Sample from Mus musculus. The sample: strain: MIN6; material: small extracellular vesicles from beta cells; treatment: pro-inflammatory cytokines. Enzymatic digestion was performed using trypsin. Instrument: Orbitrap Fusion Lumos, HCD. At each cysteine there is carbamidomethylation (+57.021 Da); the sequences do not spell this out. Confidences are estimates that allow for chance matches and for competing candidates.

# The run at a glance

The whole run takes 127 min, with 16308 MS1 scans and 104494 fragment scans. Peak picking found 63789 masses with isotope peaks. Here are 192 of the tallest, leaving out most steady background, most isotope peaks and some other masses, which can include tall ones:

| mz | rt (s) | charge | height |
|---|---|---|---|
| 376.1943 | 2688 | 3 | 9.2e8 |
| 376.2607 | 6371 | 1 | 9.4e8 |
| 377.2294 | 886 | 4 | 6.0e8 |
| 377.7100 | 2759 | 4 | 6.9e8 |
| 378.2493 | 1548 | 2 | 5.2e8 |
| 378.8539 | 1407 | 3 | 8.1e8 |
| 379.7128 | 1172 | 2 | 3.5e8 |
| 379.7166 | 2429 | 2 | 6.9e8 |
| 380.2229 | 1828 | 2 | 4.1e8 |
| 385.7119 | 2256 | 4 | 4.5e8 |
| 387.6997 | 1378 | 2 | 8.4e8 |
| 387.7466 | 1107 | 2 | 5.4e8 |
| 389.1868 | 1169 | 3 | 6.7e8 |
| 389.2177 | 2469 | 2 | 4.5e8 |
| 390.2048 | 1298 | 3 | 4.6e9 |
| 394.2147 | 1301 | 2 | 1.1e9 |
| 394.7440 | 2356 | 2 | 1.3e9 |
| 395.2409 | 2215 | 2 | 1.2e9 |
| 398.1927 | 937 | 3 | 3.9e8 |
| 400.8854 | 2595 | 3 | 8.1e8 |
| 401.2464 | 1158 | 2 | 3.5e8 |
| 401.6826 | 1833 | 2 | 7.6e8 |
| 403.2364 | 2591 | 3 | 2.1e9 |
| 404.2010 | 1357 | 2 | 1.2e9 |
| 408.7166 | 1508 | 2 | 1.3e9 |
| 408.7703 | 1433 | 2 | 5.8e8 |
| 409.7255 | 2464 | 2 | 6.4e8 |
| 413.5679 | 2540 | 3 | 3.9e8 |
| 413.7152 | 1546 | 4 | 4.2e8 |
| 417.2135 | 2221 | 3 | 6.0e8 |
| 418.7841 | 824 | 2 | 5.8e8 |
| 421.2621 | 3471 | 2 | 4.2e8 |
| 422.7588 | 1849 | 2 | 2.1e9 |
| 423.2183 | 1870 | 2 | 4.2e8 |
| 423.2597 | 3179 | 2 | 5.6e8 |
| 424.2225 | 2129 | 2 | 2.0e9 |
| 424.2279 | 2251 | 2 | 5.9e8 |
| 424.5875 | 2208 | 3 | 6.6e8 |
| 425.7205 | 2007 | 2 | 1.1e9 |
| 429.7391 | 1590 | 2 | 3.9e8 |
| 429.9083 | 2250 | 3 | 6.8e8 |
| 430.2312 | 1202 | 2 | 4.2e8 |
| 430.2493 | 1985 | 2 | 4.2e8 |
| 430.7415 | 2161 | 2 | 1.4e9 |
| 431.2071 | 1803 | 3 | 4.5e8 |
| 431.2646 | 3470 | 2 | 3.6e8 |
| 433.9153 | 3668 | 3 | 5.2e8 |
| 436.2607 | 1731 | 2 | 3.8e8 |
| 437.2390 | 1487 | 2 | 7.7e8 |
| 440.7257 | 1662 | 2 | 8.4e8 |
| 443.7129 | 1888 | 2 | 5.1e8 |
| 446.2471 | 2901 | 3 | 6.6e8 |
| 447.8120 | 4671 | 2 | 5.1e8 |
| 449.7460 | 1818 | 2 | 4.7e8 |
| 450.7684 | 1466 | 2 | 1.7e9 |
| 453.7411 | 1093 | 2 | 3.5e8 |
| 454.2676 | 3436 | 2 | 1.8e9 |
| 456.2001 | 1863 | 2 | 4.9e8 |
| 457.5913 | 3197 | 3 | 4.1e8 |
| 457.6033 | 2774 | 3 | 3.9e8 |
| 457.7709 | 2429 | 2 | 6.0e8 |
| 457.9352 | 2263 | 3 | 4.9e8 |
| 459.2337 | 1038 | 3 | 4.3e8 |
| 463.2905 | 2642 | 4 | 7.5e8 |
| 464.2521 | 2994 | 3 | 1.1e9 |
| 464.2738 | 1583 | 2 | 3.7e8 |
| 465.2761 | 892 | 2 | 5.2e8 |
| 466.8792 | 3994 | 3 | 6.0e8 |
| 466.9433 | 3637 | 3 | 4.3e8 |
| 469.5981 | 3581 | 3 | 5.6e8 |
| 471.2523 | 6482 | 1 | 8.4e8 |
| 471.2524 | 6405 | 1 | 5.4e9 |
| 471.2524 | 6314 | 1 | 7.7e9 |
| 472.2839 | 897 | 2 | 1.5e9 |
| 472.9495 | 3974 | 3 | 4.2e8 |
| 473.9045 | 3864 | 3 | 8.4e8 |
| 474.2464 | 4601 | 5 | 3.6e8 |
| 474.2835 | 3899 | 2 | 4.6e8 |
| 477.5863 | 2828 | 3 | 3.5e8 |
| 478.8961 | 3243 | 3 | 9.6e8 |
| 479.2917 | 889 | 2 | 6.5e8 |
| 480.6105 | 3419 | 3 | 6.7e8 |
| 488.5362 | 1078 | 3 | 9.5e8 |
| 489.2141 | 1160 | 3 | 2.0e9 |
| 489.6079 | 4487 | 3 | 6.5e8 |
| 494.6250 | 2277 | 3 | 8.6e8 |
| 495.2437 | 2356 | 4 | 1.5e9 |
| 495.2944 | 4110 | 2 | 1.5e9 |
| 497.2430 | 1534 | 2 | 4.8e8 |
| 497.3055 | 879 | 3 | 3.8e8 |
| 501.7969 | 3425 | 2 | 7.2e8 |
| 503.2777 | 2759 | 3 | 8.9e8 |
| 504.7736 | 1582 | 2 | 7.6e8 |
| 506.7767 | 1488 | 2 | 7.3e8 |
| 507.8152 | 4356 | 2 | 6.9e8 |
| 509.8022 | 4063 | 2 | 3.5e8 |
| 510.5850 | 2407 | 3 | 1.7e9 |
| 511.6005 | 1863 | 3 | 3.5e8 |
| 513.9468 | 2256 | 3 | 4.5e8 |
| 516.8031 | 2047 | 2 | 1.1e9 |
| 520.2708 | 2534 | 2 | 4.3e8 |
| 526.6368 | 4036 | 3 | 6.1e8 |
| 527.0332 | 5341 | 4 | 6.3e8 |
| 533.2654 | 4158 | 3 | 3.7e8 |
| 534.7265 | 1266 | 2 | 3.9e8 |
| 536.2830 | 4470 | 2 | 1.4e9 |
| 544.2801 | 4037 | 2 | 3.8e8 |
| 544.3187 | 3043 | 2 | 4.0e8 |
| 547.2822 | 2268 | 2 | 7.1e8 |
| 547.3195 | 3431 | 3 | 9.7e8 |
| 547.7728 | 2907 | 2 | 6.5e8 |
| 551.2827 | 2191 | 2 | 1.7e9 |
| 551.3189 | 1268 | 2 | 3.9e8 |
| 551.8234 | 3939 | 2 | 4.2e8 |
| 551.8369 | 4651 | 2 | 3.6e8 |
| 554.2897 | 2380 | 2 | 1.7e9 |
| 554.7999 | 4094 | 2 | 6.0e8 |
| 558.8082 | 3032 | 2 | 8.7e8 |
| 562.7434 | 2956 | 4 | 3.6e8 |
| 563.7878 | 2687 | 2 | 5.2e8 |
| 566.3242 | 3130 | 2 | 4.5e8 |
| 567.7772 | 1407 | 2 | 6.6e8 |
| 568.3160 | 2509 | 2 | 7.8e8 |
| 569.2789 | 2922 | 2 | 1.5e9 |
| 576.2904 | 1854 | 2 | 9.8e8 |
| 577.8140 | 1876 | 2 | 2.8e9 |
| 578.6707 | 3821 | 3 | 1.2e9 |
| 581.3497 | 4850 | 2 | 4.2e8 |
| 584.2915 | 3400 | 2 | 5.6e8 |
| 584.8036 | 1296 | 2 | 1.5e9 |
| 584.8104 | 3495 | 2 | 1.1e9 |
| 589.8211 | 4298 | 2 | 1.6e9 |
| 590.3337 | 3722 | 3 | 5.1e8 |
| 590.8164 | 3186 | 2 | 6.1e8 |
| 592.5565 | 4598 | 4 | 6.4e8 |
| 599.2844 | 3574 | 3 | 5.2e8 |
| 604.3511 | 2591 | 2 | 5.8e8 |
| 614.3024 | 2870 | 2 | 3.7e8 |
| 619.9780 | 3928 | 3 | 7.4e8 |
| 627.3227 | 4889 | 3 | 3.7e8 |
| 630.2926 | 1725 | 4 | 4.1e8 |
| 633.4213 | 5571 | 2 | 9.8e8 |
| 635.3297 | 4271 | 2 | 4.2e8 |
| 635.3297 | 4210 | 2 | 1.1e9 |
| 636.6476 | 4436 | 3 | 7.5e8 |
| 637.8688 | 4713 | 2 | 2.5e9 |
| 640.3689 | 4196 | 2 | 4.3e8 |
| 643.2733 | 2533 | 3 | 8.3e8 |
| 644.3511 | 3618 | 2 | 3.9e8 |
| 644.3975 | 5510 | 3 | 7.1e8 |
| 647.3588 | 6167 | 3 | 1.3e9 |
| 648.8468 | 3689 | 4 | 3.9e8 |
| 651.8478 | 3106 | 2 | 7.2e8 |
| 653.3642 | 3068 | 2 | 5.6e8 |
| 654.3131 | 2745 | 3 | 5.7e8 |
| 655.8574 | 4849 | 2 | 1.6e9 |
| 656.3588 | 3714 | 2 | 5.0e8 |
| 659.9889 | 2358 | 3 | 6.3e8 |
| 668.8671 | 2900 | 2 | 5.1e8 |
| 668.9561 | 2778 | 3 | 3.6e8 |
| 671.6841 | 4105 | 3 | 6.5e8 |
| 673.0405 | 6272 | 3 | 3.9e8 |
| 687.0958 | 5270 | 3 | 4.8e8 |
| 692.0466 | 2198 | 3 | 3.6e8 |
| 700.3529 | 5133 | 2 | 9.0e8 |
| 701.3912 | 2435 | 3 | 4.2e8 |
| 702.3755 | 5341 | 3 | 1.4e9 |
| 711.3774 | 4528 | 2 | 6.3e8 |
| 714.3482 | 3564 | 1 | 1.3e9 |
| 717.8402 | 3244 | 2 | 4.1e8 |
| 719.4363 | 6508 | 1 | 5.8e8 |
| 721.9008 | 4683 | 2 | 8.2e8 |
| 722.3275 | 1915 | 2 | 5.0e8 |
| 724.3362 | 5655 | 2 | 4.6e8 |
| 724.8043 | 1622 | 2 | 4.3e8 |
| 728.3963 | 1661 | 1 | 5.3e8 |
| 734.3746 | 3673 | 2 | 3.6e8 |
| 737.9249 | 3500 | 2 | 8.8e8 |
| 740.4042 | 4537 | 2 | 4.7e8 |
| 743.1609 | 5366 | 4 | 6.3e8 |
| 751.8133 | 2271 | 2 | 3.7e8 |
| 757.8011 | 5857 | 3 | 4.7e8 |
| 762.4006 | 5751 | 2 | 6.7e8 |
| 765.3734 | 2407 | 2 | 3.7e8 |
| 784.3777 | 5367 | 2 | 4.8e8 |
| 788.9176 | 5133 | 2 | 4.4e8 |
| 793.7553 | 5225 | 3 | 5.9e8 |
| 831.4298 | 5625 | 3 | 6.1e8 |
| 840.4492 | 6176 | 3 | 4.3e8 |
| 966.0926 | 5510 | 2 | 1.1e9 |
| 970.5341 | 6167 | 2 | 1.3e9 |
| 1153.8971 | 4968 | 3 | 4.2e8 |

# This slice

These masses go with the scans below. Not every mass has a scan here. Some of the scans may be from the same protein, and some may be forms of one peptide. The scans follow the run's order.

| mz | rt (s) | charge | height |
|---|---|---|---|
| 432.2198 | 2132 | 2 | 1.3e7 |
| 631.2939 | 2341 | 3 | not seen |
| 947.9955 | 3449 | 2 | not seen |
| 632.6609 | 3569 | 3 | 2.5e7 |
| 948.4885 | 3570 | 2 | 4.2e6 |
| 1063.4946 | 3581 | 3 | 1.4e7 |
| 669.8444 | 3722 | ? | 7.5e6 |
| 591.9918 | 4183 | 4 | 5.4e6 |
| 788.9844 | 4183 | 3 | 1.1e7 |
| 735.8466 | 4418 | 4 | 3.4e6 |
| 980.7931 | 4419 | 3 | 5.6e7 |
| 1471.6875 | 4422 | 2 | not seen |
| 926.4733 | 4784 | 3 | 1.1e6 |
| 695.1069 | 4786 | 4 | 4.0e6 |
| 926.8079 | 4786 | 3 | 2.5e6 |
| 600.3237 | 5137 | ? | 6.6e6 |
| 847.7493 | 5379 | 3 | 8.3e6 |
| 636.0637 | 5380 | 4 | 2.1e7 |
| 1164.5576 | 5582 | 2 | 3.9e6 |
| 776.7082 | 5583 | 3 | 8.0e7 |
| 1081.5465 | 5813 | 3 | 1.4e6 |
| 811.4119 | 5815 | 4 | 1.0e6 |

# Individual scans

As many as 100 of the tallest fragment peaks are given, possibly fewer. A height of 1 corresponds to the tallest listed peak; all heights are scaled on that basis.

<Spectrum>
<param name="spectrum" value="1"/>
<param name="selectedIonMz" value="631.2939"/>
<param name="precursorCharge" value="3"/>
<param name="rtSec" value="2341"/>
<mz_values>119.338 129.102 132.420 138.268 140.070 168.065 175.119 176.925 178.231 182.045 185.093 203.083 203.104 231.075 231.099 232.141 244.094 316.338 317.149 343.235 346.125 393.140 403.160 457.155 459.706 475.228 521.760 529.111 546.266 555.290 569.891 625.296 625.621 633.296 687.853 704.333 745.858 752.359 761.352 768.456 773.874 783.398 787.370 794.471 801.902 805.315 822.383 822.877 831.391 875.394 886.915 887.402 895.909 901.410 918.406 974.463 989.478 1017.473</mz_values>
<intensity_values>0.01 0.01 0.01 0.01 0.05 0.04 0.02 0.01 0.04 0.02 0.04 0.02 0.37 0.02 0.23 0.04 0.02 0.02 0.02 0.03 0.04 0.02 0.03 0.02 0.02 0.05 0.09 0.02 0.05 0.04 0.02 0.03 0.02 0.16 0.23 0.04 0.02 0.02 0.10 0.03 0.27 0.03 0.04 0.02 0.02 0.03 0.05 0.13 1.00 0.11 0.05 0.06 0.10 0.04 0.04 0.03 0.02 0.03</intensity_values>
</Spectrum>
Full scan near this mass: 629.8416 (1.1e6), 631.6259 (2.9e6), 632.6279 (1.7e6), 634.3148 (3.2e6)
Possible peptides: {"TEDGDMRLVNGASANEGR": "very strong"}
Protein: Galectin-3-binding protein (Lgals3bp, Q07797)
Fragment annotation:
- 831.391: y16(2+)
- 203.104: a2
- 773.874: y15(2+)
- 231.099: b2
- 687.853: y13(2+)
- 633.296: y6
- 822.877: y16-NH3(2+)
- 875.394: y9
- 895.909: y17(2+)
- 761.352: y8
- 887.402: y17-NH3(2+)
- 475.228: y4
- 546.266: y5
- 886.915: y17-H2O(2+)
- 822.383: y16-H2O(2+)
- 918.406: b8
- 346.125: b3
- 704.333: y7
- 232.141: y2
- 1017.473: b9
- 805.315: b7
- 974.463: y10
- 403.160: b7(2+)
- 625.296: parent-H2O(3+)
- 989.478: a9
- 459.706: b8(2+)
- 625.621: parent-NH3(3+)
- 175.119: y1
- 317.149: y6(2+)
- 244.094: int(NE)

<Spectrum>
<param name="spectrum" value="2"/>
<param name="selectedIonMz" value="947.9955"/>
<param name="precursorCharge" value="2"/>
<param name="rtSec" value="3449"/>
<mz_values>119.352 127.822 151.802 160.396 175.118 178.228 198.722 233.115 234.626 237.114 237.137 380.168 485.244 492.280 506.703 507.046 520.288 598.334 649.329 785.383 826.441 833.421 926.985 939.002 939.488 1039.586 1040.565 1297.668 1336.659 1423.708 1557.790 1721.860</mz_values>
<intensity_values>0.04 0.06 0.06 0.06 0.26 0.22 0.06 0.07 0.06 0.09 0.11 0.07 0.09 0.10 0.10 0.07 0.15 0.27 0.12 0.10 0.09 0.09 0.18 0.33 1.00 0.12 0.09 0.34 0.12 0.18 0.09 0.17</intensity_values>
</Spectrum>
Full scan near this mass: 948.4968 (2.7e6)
Possible peptides: {"LVNGASANEGRVEIFYR": "strong"}
Protein: Galectin-3-binding protein (Lgals3bp, Q07797)
Fragment annotation:
- 939.488: parent-NH3(2+)
- 1297.668: b13
- 939.002: parent-H2O(2+)
- 598.334: y4
- 175.118: y1
- 1423.708: y12-NH3
- 520.288: y8(2+)
- 1039.586: y8
- 1336.659: y11-NH3
- 649.329: b13(2+)
- 826.441: y6
- 1557.790: b15
- 485.244: y3

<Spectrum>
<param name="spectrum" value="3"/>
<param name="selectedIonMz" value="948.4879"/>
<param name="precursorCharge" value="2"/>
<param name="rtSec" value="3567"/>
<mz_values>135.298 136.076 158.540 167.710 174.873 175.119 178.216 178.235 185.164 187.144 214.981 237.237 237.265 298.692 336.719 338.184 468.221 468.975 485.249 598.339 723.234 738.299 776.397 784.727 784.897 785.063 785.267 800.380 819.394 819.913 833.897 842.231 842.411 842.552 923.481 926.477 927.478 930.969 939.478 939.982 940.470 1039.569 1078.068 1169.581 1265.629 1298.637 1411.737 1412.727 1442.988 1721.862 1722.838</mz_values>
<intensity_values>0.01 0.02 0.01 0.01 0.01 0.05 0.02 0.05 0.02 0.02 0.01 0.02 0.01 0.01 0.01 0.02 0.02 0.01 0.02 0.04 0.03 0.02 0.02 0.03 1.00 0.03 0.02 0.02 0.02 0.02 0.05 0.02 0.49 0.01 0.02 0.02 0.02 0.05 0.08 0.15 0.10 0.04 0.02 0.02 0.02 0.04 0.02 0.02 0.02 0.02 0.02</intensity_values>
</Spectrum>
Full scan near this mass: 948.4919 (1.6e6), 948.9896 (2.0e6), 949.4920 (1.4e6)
Against scan 2, this peptide measures about 0.98 Da heavier. Shared peaks include scan 2's y1, y3, y4 and y8. Moved by the same mass: scan 2's b13 to 1298.637.
Possible peptides: {"LVN[Deamidated]GASANEGRVEIFYR": "very strong"}
Protein: Galectin-3-binding protein (Lgals3bp, Q07797)
Fragment annotation:
- 784.897: y14(2+)
- 842.411: y15(2+)
- 939.982: parent-NH3(2+)
- 939.478: parent-H2O(2+)
- 833.897: y15-NH3(2+)
- 175.119: y1
- 598.339: y4
- 1298.637: b13
- 1039.569: y8
- 1721.862: b16
- 485.249: y3
- 468.221: y3-NH3
- 1411.737: b14
- 1265.629: y10-NH3
- 1169.581: b12
- 185.164: a2
- 338.184: y2
- 136.076: Imm-Y

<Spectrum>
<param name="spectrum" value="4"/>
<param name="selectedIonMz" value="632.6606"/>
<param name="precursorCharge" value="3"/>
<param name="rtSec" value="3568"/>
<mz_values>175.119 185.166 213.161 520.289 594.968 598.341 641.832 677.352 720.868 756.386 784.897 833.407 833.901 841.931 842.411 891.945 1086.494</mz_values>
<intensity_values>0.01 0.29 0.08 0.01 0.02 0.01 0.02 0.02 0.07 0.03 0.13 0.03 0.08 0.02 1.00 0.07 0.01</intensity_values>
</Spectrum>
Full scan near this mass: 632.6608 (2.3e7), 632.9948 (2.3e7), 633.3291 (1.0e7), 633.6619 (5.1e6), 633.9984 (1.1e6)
The same neutral mass as scan 3, at another charge and at about the same time. Shared peaks include scan 3's y1, y4, y14(2+) and y15(2+).
Possible peptides: {"LVN[Deamidated]GASANEGRVEIFYR": "very strong"}
Protein: Galectin-3-binding protein (Lgals3bp, Q07797)
Fragment annotation:
- 842.411: y15(2+)
- 185.166: a2
- 784.897: y14(2+)
- 833.901: y15-NH3(2+)
- 213.161: b2
- 891.945: y16(2+)
- 720.868: y12(2+)
- 756.386: y13(2+)
- 833.407: y15-H2O(2+)
- 677.352: y11(2+)
- 594.968: y16(3+)
- 641.832: y10(2+)
- 175.119: y1
- 520.289: y8(2+)
- 598.341: y4

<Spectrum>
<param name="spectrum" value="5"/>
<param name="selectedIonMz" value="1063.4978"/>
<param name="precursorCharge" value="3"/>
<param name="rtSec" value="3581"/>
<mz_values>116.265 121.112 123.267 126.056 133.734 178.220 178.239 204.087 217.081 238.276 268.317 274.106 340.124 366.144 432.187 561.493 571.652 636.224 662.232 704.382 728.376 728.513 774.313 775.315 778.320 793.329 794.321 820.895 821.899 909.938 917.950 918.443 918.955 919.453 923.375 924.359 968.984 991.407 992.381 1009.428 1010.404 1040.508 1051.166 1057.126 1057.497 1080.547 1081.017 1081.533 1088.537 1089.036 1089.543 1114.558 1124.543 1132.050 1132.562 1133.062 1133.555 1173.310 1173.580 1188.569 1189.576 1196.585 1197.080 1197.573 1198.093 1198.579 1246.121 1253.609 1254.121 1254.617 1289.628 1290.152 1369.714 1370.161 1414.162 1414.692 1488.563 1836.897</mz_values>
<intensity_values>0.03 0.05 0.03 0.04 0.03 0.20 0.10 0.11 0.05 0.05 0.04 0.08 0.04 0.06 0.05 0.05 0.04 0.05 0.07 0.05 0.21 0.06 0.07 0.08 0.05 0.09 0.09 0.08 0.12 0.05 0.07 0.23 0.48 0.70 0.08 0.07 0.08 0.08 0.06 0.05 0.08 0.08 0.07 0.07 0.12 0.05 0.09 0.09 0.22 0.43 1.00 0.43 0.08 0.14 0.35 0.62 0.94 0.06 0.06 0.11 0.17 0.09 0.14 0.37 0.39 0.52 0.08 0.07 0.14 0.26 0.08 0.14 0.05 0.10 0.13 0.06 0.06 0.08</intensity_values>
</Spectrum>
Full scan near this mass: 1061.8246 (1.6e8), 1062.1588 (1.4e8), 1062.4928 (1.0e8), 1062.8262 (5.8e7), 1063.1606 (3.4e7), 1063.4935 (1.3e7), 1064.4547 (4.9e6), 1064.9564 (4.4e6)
Possible peptides: unknown

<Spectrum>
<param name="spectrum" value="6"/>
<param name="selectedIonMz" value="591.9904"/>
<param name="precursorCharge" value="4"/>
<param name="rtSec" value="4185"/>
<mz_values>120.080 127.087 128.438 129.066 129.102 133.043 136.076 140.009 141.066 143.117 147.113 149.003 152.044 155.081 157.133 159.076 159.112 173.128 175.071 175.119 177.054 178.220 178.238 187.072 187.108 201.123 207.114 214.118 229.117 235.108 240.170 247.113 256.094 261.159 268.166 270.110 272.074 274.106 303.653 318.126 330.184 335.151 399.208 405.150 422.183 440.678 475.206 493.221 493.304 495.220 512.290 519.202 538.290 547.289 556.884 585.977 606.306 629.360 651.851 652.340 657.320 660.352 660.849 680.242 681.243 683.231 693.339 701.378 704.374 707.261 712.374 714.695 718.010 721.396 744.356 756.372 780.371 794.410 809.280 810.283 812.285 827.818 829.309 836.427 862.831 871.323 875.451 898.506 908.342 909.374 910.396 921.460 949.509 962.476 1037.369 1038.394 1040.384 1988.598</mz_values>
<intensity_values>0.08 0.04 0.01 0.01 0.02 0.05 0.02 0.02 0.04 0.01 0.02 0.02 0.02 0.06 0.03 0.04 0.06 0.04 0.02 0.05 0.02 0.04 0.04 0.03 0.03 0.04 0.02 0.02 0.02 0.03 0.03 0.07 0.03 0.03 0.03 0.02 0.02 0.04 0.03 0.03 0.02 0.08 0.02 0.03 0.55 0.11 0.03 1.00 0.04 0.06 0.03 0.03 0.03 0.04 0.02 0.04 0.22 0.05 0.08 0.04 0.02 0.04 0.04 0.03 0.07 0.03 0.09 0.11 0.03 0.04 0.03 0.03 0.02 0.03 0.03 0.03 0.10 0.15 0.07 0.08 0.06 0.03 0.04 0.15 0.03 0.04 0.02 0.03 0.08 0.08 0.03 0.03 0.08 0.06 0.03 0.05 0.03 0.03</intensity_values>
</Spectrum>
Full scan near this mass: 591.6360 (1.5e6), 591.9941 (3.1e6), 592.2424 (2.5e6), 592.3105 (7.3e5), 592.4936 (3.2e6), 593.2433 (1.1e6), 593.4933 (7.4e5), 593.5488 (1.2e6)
Possible peptides: {"GPIMLDEVECTGTESSLASCR with an iron(III) ion in place of three protons (+52.911 Da) (unlocalised)": "strong"}
Protein: Galectin-3-binding protein (Lgals3bp, Q07797)
Fragment annotation:
- 493.221: y4
- 422.183: y3
- 606.306: y5
- 780.371: y7
- 693.339: y6
- 335.151: y2
- 908.342: b8
- 247.113: y4(2+)
- 809.280: b7
- 155.081: b2
- 175.119: y1
- 133.043: Imm-C(cam)
- 201.123: int(SL)
- 127.087: a2
- 173.128: int(SL-CO)
- 159.076: int(TG)
- 141.066: int(TG-H2O)
- 475.206: y4-H2O
- 268.166: b3
- 1040.384: y18-H2O(2+)
- 303.653: y5(2+)
- 512.290: b5
- 240.170: a3
- 405.150: y3-NH3
- 318.126: y2-NH3
- 229.117: int(EV)
- 399.208: b4
- 175.071: int(SS)

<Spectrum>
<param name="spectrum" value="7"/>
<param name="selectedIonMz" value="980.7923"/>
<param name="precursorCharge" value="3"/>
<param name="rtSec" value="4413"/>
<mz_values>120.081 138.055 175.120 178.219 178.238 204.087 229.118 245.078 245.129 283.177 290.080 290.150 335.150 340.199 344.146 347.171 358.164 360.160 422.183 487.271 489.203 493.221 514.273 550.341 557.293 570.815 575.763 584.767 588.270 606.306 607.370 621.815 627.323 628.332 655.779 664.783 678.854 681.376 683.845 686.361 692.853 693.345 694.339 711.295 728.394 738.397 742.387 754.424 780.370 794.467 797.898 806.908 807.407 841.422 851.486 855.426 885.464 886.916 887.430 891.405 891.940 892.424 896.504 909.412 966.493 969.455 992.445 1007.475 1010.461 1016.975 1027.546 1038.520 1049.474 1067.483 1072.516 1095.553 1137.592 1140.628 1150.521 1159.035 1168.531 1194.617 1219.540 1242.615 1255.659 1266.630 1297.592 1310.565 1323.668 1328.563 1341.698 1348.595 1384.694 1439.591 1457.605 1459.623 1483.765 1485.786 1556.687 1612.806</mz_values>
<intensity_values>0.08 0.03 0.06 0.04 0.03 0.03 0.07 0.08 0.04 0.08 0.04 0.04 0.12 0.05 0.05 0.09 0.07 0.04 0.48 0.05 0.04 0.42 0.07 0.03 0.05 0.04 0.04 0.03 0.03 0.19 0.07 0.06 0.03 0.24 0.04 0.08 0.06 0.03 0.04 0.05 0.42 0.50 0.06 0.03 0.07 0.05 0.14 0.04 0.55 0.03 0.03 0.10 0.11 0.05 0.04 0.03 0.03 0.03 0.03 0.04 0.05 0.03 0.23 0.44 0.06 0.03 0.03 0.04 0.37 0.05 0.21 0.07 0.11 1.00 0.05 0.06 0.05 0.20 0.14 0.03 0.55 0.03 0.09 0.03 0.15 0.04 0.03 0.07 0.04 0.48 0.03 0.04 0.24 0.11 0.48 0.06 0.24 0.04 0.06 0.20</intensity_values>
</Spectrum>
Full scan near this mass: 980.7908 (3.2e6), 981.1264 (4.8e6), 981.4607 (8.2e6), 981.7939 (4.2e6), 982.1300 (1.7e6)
Against scan 6, the neutral mass is about 575.42 Da heavier. The peaks in common include that scan's y1, y2, y3, y4, y5, y6 and y7. Shifted by that mass: scan 6's b7 to 1384.694 (b14 here), b8 to 1483.765 (b15 here).
Possible peptides: {"AAFGPGKGPIMLDEVECTGTESSLASCR": "very strong"}
Protein: Galectin-3-binding protein (Lgals3bp, Q07797)
Fragment annotation:
- 1067.483: y10
- 780.370: y7
- 1168.531: y11
- 693.345: y6
- 1457.605: y13
- 422.183: y3
- 1328.563: y12
- 909.412: y8
- 692.853: b14(2+)
- 493.221: y4
- 1010.461: y9
- 1384.694: b14
- 1483.765: b15
- 628.332: b13(2+)
- 896.504: b10
- 1027.546: b11
- 1140.628: b12
- 1612.806: b16
- 606.306: y5
- 1255.659: b13
- 742.387: b15(2+)
- 1150.521: y11-H2O
- 335.150: y2
- 1049.474: y10-H2O
- 807.407: b16(2+) isotope
- 1439.591: y13-H2O
- 806.908: b16(2+)
- 347.171: b4
- 245.078: int(DE)
- 664.783: y12(2+)
- 283.177: int(PGK)
- 120.081: Imm-F
- 229.118: int(LD)
- 1310.565: y12-H2O
- 358.164: int(LDE)
- 514.273: b11(2+)
- 1556.687: y14
- 175.120: y1
- 686.361: b8
- 340.199: int(GPGK)
- 344.146: int(DEV)
- 290.150: b3
- 575.763: y11-H2O(2+)
- 570.815: b12(2+)
- 1007.475: b20-H2O(2+)
- 655.779: y12-H2O(2+)
- 360.160: int(MLD)
- 683.845: b14-H2O(2+)
- 891.405: y8-H2O
- 290.080: int(EC)
- 489.203: int(MLDE)
- 1297.592: y24(2+)
- 550.341: int(PGKGPI)
- 992.445: y9-H2O
- 584.767: y11(2+)
- 797.898: b16-H2O(2+)
- 1159.035: b23-H2O(2+)
- 886.916: b17(2+)

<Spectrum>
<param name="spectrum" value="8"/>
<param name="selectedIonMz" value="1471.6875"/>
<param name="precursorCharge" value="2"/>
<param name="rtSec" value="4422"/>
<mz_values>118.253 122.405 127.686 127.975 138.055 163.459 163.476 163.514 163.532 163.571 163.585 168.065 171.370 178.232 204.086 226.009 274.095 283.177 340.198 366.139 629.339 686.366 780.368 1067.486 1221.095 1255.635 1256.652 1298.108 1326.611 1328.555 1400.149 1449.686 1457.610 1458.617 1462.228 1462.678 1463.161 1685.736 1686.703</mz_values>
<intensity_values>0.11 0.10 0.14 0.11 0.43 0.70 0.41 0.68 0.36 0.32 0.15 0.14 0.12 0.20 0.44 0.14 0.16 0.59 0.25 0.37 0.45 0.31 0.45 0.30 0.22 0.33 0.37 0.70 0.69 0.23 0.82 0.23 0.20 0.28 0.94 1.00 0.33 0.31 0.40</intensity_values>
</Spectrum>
Possible peptides: {"AAFGPGKGPIMLDEVECTGTESSLASCR selected as M+2": "strong"}
Protein: Galectin-3-binding protein (Lgals3bp, Q07797)
Fragment annotation:
- 629.339: b7
- 780.368: y7
- 1255.635: b13
- 686.366: b8
- 1685.736: y15
- 1067.486: y10
- 1458.617: y13 isotope
- 1328.555: y12
- 1457.610: y13

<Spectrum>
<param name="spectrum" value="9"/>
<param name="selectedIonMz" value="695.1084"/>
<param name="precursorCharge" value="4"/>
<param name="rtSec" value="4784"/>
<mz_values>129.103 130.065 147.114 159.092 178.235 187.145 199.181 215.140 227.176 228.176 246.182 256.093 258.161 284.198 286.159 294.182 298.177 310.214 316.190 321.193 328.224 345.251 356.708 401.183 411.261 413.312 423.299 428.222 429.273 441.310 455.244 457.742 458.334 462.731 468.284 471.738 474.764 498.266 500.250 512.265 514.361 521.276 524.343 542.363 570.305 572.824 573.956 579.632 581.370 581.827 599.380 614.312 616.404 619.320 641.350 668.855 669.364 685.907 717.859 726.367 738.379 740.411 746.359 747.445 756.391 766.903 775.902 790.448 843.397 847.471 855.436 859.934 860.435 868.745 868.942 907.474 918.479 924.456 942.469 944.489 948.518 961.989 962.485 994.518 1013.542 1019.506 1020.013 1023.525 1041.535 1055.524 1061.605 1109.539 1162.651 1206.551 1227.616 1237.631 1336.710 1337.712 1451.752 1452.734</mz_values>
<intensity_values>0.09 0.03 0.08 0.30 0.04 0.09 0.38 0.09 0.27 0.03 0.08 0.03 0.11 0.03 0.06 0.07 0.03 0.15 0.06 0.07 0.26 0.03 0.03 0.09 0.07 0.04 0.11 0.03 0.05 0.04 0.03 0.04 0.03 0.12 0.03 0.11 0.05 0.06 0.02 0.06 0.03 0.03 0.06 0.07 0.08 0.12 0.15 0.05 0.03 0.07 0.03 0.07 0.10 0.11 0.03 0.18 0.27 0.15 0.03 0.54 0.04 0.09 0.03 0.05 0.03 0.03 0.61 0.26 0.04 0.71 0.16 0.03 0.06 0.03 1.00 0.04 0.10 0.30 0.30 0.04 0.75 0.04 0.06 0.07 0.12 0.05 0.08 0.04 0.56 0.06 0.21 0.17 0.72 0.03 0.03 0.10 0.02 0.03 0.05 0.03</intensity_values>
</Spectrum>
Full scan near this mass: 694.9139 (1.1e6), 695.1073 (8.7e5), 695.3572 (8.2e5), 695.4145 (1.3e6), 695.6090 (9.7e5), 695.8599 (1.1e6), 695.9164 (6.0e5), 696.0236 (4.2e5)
Possible peptides: {"GQREVVADSVWVDVKDSCMGTLVVK": "very strong"}
Fragment annotation:
- 868.942: y15(2+)
- 775.902: y14(2+)
- 1041.535: b10
- 726.367: y13(2+)
- 942.469: b9
- 924.456: b9-H2O
- 159.092: Imm-W
- 669.364: b6
- 328.224: y3-NH3
- 668.855: y12(2+)
- 1109.539: y10
- 855.436: b8
- 1013.542: a10
- 462.731: b9-H2O(2+)
- 471.738: b9(2+)
- 258.161: int(VW-CO)
- 619.320: y11(2+)
- 918.479: y16(2+)
- 1237.631: y11
- 616.404: y6
- 740.411: b7
- 215.140: int(TL)
- 129.103: y1-H2O
- 187.145: int(TL-CO)
- 401.183: int(WVD)
- 570.305: b5
- 147.114: y1
- 1020.013: y18(2+) isotope
- 246.182: y2
- 614.312: b11(2+)
- 994.518: y9
- 542.363: y5-NH3
- 860.435: y15-NH3(2+)
- 962.485: y17(2+) isotope
- 512.265: b10-H2O(2+)
- 286.159: int(VW)
- 579.632: y15(3+)
- 1019.506: y18(2+)
- 747.445: y7
- 961.989: y17(2+)
- 907.474: y8
- 441.310: y4-NH3
- 1023.525: b10-H2O
- 766.903: y14-H2O(2+)
- 1227.616: b11
- 345.251: y3
- 521.276: b10(2+)
- 717.859: y13-NH3(2+)
- 428.222: b8(2+)
- 859.934: y15-H2O(2+)
- 458.334: y4
- 599.380: y6-NH3
- 1337.712: y12 isotope
- 500.250: int(VWVD)
- 1336.710: y12
Likely also present: IITLTGPTNAIFK (2+, m/z 694.91): b2 227.176, y2 294.182, y7 790.448, y8 847.471, y9 948.518, y10 1061.605, y11 1162.651

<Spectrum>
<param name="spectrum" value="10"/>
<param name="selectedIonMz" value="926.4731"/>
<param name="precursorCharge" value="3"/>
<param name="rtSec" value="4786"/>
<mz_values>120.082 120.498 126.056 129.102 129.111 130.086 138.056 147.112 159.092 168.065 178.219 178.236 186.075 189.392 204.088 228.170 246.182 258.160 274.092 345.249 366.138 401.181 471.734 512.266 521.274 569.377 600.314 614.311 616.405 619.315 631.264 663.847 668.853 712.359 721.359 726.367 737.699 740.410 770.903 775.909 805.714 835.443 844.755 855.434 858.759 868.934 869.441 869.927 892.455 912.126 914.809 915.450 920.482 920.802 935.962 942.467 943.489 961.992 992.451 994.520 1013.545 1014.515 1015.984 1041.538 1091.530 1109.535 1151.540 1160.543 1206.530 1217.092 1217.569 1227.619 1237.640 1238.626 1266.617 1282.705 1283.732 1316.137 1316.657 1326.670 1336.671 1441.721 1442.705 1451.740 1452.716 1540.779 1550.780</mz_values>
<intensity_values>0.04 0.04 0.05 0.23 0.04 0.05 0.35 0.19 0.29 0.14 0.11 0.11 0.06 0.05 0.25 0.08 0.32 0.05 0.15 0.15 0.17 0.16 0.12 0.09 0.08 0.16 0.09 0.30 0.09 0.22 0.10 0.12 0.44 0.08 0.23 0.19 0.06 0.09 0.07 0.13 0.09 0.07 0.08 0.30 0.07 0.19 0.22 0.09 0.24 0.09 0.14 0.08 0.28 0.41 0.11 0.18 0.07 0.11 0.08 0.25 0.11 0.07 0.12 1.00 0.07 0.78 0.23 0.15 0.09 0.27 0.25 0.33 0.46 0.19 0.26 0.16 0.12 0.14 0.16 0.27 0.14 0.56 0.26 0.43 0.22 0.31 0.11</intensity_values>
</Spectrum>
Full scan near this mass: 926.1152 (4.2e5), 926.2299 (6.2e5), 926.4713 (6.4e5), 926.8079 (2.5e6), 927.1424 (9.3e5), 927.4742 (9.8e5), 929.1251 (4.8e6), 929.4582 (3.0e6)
The same neutral mass as scan 9, in a different charge state and at about the same time. Recurring here: scan 9's y10, y11, y11(2+), y12(2+), y13(2+), y14(2+), y15(2+) and y17(2+).
Possible peptides: {"GQREVVADSVWVDVKDSCMGTLVVK": "very strong"}
Fragment annotation:
- 1041.538: b10
- 1109.535: y10
- 1441.721: b13
- 1237.640: y11
- 668.853: y12(2+)
- 1451.740: y13
- 920.802: parent-NH3(3+)
- 1227.619: b11
- 246.182: y2
- 1540.779: b14
- 614.311: b11(2+)
- 855.434: b8
- 159.092: Imm-W
- 920.482: parent-H2O(3+)
- 1326.670: b12
- 1217.092: b22(2+)
- 1266.617: b23(2+)
- 994.520: y9
- 892.455: b16(2+)
- 1151.540: b21-H2O(2+)
- 129.102: y1-H2O
- 721.359: b13(2+)
- 869.441: y15(2+) isotope
- 619.315: y11(2+)
- 147.112: y1
- 868.934: y15(2+)
- 726.367: y13(2+)
- 942.467: b9
- 401.181: int(WVD)
- 1160.543: b21(2+)
- 345.249: y3
- 1336.671: y12
- 1316.137: b24(2+)
- 775.909: y14(2+)
- 471.734: b9(2+)
- 663.847: b12(2+)
- 1015.984: b18(2+)
- 1013.545: a10
- 1550.780: y14
- 961.992: y17(2+)
- 935.962: b17(2+)
- 512.266: b10-H2O(2+)
- 740.410: b7
- 616.405: y6
- 712.359: b13-H2O(2+)
- 521.274: b10(2+)
- 228.170: y2-H2O
- 1091.530: y10-H2O
- 770.903: b14(2+)
- 130.086: y1-NH3

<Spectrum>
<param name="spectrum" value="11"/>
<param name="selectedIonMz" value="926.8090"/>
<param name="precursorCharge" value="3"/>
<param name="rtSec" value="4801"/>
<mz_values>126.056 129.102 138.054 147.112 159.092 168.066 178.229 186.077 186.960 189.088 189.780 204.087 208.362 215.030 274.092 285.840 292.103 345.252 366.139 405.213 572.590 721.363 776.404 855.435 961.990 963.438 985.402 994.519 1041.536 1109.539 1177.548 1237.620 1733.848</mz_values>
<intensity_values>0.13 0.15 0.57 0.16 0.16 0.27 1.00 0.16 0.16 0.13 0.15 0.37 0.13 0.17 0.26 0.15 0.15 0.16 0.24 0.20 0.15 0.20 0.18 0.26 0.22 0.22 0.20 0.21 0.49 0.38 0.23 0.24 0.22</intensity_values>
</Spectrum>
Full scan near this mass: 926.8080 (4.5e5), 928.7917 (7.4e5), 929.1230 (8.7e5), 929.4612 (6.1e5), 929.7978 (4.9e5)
Possible peptides: {"GQREVVADSVWVDVKDSCMGTLVVK selected as M+1": "strong"}
Fragment annotation:
- 1041.536: b10
- 1109.539: y10
- 855.435: b8
- 1237.620: y11
- 961.990: y17(2+)
- 994.519: y9
- 721.363: b13(2+)
- 345.252: y3
- 159.092: Imm-W
- 147.112: y1
- 129.102: y1-H2O

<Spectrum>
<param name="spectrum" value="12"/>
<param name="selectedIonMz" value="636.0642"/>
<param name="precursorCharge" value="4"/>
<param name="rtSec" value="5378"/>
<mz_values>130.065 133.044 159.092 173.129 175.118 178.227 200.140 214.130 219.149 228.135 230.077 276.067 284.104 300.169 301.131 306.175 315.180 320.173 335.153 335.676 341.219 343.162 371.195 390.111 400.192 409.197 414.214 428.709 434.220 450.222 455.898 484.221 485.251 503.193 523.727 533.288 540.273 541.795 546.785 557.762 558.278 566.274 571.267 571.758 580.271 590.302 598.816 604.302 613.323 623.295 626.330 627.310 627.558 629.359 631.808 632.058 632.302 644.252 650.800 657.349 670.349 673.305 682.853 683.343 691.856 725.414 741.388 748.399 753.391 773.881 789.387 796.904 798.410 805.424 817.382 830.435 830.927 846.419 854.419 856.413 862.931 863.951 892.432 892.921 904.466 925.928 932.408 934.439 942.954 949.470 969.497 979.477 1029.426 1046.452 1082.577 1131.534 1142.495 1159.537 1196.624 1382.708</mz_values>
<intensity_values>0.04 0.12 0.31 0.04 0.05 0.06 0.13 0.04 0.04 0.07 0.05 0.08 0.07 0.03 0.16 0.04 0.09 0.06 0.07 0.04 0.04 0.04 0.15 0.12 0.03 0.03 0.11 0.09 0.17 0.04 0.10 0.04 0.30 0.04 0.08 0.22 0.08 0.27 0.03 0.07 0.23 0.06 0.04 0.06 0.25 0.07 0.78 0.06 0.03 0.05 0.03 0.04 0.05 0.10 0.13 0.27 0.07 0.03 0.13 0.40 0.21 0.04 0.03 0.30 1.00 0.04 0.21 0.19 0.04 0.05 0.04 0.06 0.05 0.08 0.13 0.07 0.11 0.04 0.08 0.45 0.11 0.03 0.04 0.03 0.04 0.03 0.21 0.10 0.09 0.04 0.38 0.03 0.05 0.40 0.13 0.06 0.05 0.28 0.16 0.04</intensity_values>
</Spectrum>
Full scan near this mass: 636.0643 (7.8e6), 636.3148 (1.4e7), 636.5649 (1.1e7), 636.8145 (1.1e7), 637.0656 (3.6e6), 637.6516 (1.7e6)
Possible peptides: {"GRWGTVCDNLWNLLDAHVVCR": "very strong"}
Protein: Galectin-3-binding protein (Lgals3bp, Q07797)
Fragment annotation:
- 691.856: y11(2+)
- 598.816: y10(2+)
- 856.413: y7
- 657.349: b6
- 1046.452: b9
- 969.497: y8
- 159.092: Imm-W
- 683.343: y11-NH3(2+)
- 485.251: y8(2+)
- 1159.537: b10
- 541.795: y9(2+)
- 632.058: parent-NH3(4+) isotope
- 580.271: b10(2+)
- 558.278: b5
- 533.288: y4
- 741.388: y6
- 670.349: y5
- 932.408: b8
- 748.399: y12(2+)
- 434.220: y3
- 301.131: int(WN)
- 1196.624: y10
- 371.195: y6(2+)
- 200.140: int(NL-CO)
- 1082.577: y9
- 631.808: parent-NH3(4+)
- 817.382: b7
- 390.111: int(CDN)
- 133.044: Imm-C(cam)
- 862.931: y14(2+)
- 414.214: int(NLW)
- 934.439: y15-NH3(2+)
- 629.359: a6
- 428.709: y7(2+)
- 942.954: y15(2+)
- 523.727: b9(2+)
- 854.419: y14-NH3(2+)
- 540.273: b5-H2O
- 805.424: y13(2+)
- 276.067: int(CD)
- 335.153: y2
- 228.135: int(NL)
- 590.302: y10-NH3(2+)
- 1131.534: a10
- 320.173: b6-H2O(2+)
- 571.758: b10-NH3(2+)
- 796.904: y13-NH3(2+)
- 1029.426: b9-NH3
- 175.118: y1
- 230.077: int(DN)
- 1382.708: y11
- 673.305: b11(2+)
- 335.676: y5(2+)
- 341.219: int(NLL)
- 789.387: a7
- 503.193: int(CDNL)
- 571.267: b10-H2O(2+)
- 214.130: b2
- 343.162: int(DNL)
- 682.853: y11-H2O(2+)
- 400.192: b7-H2O(2+)
- 409.197: b7(2+)

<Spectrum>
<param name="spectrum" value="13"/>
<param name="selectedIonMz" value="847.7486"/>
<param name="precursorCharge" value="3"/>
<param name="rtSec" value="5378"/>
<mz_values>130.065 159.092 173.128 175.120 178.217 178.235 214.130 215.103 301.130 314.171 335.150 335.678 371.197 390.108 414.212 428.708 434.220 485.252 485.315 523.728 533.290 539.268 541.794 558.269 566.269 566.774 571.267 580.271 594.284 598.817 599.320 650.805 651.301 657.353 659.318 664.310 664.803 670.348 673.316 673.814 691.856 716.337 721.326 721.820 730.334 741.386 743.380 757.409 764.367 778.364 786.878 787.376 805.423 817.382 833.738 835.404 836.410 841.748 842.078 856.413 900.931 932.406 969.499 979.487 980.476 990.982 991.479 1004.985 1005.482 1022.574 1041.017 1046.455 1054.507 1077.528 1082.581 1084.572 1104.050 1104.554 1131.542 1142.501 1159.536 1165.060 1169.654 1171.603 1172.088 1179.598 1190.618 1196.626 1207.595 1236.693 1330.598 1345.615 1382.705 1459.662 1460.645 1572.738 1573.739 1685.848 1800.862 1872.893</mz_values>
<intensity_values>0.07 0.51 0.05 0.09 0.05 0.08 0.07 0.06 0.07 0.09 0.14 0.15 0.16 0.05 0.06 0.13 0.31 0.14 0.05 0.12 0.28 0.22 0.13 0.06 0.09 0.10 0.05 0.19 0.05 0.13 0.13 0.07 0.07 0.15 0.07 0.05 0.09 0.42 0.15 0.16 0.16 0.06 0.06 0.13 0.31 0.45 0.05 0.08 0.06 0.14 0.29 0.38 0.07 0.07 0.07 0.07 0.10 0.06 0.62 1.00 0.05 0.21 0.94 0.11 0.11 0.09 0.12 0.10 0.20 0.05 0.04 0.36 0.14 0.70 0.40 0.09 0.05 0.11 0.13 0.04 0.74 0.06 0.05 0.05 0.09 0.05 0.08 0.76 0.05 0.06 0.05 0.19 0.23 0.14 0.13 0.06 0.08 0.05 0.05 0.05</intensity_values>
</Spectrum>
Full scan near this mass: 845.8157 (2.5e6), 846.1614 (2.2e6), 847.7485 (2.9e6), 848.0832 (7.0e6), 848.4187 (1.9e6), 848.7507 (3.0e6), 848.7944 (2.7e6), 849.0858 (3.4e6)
Same neutral mass as scan 12, at another charge and at about the same time. The peaks in common include scan 12's y8(2+), y9, y9(2+), y10, y10(2+), y11, y11(2+) and y13(2+).
Possible peptides: {"GRWGTVCDNLWNLLDAHVVCR": "very strong"}
Protein: Galectin-3-binding protein (Lgals3bp, Q07797)
Fragment annotation:
- 856.413: y7
- 969.499: y8
- 1196.626: y10
- 1159.536: b10
- 842.078: parent-NH3(3+)
- 159.092: Imm-W
- 741.386: y6
- 670.348: y5
- 1082.581: y9
- 787.376: b13(2+) isotope
- 1046.455: b9
- 434.220: y3
- 730.334: b12(2+)
- 786.878: b13(2+)
- 533.290: y4
- 1382.705: y11
- 932.406: b8
- 1005.482: b17(2+) isotope
- 1345.615: b11
- 580.271: b10(2+)
- 691.856: y11(2+)
- 673.814: b11(2+) isotope
- 371.197: y6(2+)
- 335.678: y5(2+)
- 657.353: b6
- 673.316: b11(2+)
- 335.150: y2
- 485.252: y8(2+)
- 778.364: b13-NH3(2+)
- 1054.507: b18(2+)
- 1459.662: b12
- 599.320: y10(2+) isotope
- 541.794: y9(2+)
- 721.820: b12-NH3(2+)
- 1131.542: a10
- 428.708: y7(2+)
- 598.817: y10(2+)
- 523.728: b9(2+)
- 1104.554: b19(2+) isotope
- 1004.985: b17(2+)
- 175.120: y1
- 664.803: b11-NH3(2+)
- 1573.739: b13 isotope
- 301.130: int(WN)
- 817.382: b7
- 805.423: y13(2+)
- 214.130: b2
- 414.212: int(NLW)
- 721.326: b12-H2O(2+)
- 841.748: parent-H2O(3+)
- 1572.738: b13
- 1179.598: y10-NH3
- 390.108: int(CDN)
- 1800.862: b15
- 571.267: b10-H2O(2+)
- 1104.050: b19(2+)
- 900.931: b15(2+)
- 664.310: b11-H2O(2+)
- 1142.501: b10-NH3

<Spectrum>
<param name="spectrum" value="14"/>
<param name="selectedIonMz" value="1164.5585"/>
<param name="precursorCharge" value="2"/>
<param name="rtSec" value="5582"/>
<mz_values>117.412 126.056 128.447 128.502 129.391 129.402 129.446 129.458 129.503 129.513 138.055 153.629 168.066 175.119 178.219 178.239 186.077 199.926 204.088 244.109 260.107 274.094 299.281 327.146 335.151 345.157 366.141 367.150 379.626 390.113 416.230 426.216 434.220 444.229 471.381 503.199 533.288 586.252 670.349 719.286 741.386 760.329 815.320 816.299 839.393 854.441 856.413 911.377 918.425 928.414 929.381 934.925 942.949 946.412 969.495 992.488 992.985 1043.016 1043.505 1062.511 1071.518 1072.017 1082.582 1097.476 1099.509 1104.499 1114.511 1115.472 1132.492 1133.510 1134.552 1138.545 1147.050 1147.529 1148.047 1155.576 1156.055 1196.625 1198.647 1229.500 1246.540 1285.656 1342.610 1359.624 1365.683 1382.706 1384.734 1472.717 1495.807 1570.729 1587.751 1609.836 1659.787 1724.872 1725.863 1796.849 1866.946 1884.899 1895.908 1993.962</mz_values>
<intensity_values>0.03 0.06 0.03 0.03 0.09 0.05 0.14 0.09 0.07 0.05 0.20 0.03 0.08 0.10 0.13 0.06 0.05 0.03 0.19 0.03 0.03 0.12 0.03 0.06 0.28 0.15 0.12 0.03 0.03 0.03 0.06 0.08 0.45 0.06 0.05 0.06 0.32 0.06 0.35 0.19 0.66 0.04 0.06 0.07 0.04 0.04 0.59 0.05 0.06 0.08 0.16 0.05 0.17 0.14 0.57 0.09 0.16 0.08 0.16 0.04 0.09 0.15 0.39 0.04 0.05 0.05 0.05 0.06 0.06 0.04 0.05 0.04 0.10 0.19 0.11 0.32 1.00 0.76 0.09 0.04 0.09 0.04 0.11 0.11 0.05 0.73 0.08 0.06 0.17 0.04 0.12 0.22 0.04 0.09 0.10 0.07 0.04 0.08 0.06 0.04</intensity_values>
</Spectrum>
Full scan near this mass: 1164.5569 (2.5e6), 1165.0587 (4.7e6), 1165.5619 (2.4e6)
Compared with scan 13, the neutral mass is about 213.12 Da lighter. Shared peaks include scan 13's y4, y5, y6, y7, y8, y9, y10 and y11. Moved by the same mass: that scan's b6 to 444.229 (b4 here), b8 to 719.286 (b6 here), b10 to 946.412 (b8 here), b11 to 1132.492 (b9 here), b12 to 1246.540 (b10 here).
Possible peptides: {"WGTVCDNLWNLLDAHVVCR": "very strong"}
Protein: Galectin-3-binding protein (Lgals3bp, Q07797)
Fragment annotation:
- 1156.055: parent-NH3(2+)
- 1196.625: y10
- 1382.706: y11
- 741.386: y6
- 856.413: y7
- 969.495: y8
- 434.220: y3
- 1082.582: y9
- 670.349: y5
- 533.288: y4
- 335.151: y2
- 1609.836: y13
- 719.286: b6
- 942.949: y15(2+)
- 1495.807: y12
- 929.381: b8-NH3
- 992.985: y16(2+) isotope
- 345.157: b3
- 1072.017: y18(2+) isotope
- 946.412: b8
- 1359.624: b11
- 175.119: y1
- 1725.863: y14 isotope
- 992.488: y16(2+)
- 1071.518: y18(2+)
- 1246.540: b10
- 1724.872: y14
- 426.216: b4-H2O
- 1043.016: y17(2+)
- 1884.899: y15
- 816.299: b7-NH3
- 416.230: a4
- 1132.492: b9
- 327.146: b3-H2O
- 815.320: b7-H2O
- 1115.472: b9-NH3
- 586.252: b5-H2O
- 1472.717: b12
- 444.229: b4
- 1365.683: y11-NH3
- 1104.499: a9
- 1993.962: b17
- 1062.511: y18-H2O(2+)
- 1229.500: b10-NH3
- 839.393: y7-NH3
- 390.113: int(CDN)
- 260.107: int(VC)
- 244.109: b2

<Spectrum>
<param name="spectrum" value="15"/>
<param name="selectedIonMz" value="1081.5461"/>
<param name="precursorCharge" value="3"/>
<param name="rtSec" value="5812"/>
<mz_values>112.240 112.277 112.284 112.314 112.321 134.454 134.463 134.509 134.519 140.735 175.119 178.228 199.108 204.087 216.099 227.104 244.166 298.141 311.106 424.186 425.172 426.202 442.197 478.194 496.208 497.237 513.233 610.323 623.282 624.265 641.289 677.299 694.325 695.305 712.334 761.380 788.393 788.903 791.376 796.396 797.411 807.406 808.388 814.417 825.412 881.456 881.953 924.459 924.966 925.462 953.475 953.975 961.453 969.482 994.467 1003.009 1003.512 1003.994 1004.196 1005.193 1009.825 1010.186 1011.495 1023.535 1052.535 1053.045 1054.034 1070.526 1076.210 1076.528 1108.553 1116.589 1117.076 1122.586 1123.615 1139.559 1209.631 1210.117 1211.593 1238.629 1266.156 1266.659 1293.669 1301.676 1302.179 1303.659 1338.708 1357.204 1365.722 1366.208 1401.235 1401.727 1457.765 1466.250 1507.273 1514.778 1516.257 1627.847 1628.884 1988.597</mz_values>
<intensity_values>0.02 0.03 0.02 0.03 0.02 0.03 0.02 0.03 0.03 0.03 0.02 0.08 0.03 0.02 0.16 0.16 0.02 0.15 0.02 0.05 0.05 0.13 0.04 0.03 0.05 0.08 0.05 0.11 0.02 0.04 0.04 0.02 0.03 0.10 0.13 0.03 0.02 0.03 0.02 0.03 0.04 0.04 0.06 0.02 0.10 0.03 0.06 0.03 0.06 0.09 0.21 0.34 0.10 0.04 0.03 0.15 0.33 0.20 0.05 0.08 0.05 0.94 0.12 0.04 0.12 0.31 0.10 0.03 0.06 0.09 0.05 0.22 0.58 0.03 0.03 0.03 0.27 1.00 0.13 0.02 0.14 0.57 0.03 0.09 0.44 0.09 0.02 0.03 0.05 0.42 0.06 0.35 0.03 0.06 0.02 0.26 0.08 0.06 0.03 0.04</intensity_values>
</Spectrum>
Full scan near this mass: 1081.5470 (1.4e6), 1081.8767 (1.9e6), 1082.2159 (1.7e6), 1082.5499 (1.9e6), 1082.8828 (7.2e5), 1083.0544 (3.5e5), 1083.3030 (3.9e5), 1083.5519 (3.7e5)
Possible peptides: {"TNPEAQALWQVVGSSVIMRVDAECMPVVR": "very strong"}
Protein: Galectin-3-binding protein (Lgals3bp, Q07797)
Fragment annotation:
- 953.975: y17(2+) isotope
- 1003.512: y18(2+) isotope
- 1209.631: y21(2+)
- 1116.589: y20(2+)
- 953.475: y17(2+)
- 216.099: b2
- 298.141: int(PEA)
- 1003.009: y18(2+)
- 1266.156: y22(2+)
- 712.334: b7
- 426.202: int(PEAQ)
- 1011.495: b9
- 1052.535: y19(2+)
- 610.323: int(PEAQAL)
- 695.305: b7-NH3
- 825.412: b8
- 961.453: y8
- 925.462: y16(2+) isotope
- 1301.676: y23(2+)
- 497.237: int(PEAQA)
- 1401.235: y25(2+)
- 881.953: y15(2+) isotope
- 924.966: y16(2+)
- 808.388: b8-NH3
- 1365.722: y24(2+)
- 513.233: b5
- 424.186: b4-H2O
- 496.208: b5-NH3
- 425.172: b4-NH3
- 641.289: b6
- 807.406: b8-H2O
- 442.197: b4
- 624.265: b6-NH3
- 694.325: b7-H2O
- 1357.204: y24-NH3(2+)
- 881.456: y15(2+)
- 761.380: y6
- 1139.559: b10
- 994.467: b9-NH3
- 1238.629: b11
- 175.119: y1
- 788.393: y13(2+)
- 623.282: b6-H2O

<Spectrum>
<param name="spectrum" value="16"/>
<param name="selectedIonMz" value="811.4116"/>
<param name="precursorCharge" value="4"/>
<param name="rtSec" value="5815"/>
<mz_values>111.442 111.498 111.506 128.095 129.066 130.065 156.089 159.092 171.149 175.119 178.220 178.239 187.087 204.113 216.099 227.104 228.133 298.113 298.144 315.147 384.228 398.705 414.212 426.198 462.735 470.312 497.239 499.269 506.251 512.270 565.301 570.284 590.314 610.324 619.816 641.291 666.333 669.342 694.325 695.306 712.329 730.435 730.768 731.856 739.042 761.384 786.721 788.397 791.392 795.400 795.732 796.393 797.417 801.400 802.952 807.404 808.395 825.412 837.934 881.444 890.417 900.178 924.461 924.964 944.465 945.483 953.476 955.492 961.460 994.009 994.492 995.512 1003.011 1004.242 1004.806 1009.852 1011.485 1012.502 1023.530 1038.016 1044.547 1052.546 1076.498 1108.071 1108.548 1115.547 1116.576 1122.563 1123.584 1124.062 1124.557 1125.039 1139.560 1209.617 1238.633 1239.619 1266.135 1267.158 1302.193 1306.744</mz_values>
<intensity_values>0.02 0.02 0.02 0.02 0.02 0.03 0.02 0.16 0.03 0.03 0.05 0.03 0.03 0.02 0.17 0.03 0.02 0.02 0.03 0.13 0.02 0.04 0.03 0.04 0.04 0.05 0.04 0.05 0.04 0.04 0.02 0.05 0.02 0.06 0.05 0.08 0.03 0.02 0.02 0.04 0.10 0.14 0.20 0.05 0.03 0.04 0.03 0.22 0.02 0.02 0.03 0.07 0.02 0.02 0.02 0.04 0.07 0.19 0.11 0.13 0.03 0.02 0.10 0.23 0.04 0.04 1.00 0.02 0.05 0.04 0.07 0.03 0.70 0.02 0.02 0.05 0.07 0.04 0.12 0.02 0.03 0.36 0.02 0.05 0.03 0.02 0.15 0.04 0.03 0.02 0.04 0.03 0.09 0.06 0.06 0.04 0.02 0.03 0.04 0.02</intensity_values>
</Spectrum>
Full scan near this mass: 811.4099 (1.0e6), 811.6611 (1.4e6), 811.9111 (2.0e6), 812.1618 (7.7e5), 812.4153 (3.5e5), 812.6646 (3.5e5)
The same neutral mass as scan 15, in a different charge state and at about the same time. Shared peaks include that scan's y13(2+), y15(2+), y16(2+), y17(2+), y18(2+), y19(2+), y20(2+) and y21(2+).
Possible peptides: {"TNPEAQALWQVVGSSVIMRVDAECMPVVR": "very strong"}
Protein: Galectin-3-binding protein (Lgals3bp, Q07797)
Fragment annotation:
- 953.476: y17(2+)
- 1003.011: y18(2+)
- 1052.546: y19(2+)
- 924.964: y16(2+)
- 788.397: y13(2+)
- 825.412: b8
- 216.099: b2
- 159.092: Imm-W
- 1116.576: y20(2+)
- 881.444: y15(2+)
- 315.147: int(WQ)
- 837.934: y14(2+)
- 712.329: b7
- 1139.560: b10
- 641.291: b6
- 994.492: y18-NH3(2+)
- 808.395: b8-NH3
- 1011.485: b9
- 610.324: int(PEAQAL)
- 1209.617: y21(2+)
- 1238.633: b11
- 731.856: y12(2+)
- 1108.071: y20-NH3(2+)
- 1009.852: y27(3+)
- 961.460: y8
- 499.269: int(QALW)
- 470.312: y4
- 426.198: int(PEAQ)
- 994.009: y18-H2O(2+)
- 761.384: y6
- 497.239: int(PEAQA)
- 807.404: b8-H2O
- 944.465: y17-H2O(2+)
- 695.306: b7-NH3
- 175.119: y1
- 298.144: int(PEA)
- 666.333: y11(2+)
- 227.104: int(PE)
- 797.417: a8
- 1076.498: y9
- 384.228: int(AQAL)
- 228.133: int(QV)
- 694.325: b7-H2O

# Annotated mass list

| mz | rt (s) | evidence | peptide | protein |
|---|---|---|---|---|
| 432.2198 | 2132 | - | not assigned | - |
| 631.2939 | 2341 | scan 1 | TEDGDMRLVNGASANEGR | Lgals3bp |
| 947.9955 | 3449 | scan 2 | LVNGASANEGRVEIFYR | Lgals3bp |
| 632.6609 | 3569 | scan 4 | LVN[Deamidated]GASANEGRVEIFYR | Lgals3bp |
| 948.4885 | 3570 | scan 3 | LVN[Deamidated]GASANEGRVEIFYR | Lgals3bp |
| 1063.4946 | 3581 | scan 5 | not assigned | - |
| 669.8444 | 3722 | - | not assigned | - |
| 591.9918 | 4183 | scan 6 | GPIMLDEVECTGTESSLASCR and an iron(III) ion in place of three protons (+52.911 Da), position not fixed by the fragments | Lgals3bp |
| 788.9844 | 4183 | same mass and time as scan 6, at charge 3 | GPIMLDEVECTGTESSLASCR with an iron(III) ion in place of three protons (+52.911 Da) (unlocalised) | Lgals3bp |
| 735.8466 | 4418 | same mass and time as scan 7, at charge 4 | AAFGPGKGPIMLDEVECTGTESSLASCR | Lgals3bp |
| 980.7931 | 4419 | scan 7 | AAFGPGKGPIMLDEVECTGTESSLASCR | Lgals3bp |
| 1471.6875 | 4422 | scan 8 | AAFGPGKGPIMLDEVECTGTESSLASCR selected as M+2 | Lgals3bp |
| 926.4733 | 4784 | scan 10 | GQREVVADSVWVDVKDSCMGTLVVK | - |
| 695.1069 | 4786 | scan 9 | GQREVVADSVWVDVKDSCMGTLVVK | - |
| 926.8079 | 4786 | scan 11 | GQREVVADSVWVDVKDSCMGTLVVK selected as M+1 | - |
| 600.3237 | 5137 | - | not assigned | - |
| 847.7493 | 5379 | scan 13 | GRWGTVCDNLWNLLDAHVVCR | Lgals3bp |
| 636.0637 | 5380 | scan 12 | GRWGTVCDNLWNLLDAHVVCR | Lgals3bp |
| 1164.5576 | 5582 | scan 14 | WGTVCDNLWNLLDAHVVCR | Lgals3bp |
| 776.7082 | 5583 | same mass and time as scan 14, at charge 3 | WGTVCDNLWNLLDAHVVCR | Lgals3bp |
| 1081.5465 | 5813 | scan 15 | TNPEAQALWQVVGSSVIMRVDAECMPVVR | Lgals3bp |
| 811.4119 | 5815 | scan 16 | TNPEAQALWQVVGSSVIMRVDAECMPVVR | Lgals3bp |

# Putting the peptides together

- Scans 1, 2, 3, 4, 6, 7, 8, 12, 13, 14, 15 and 16: 7 peptides of Galectin-3-binding protein (Lgals3bp, Q07797). These scans cover residues 19-63, 77-104 and 178-206 of its 577 residues.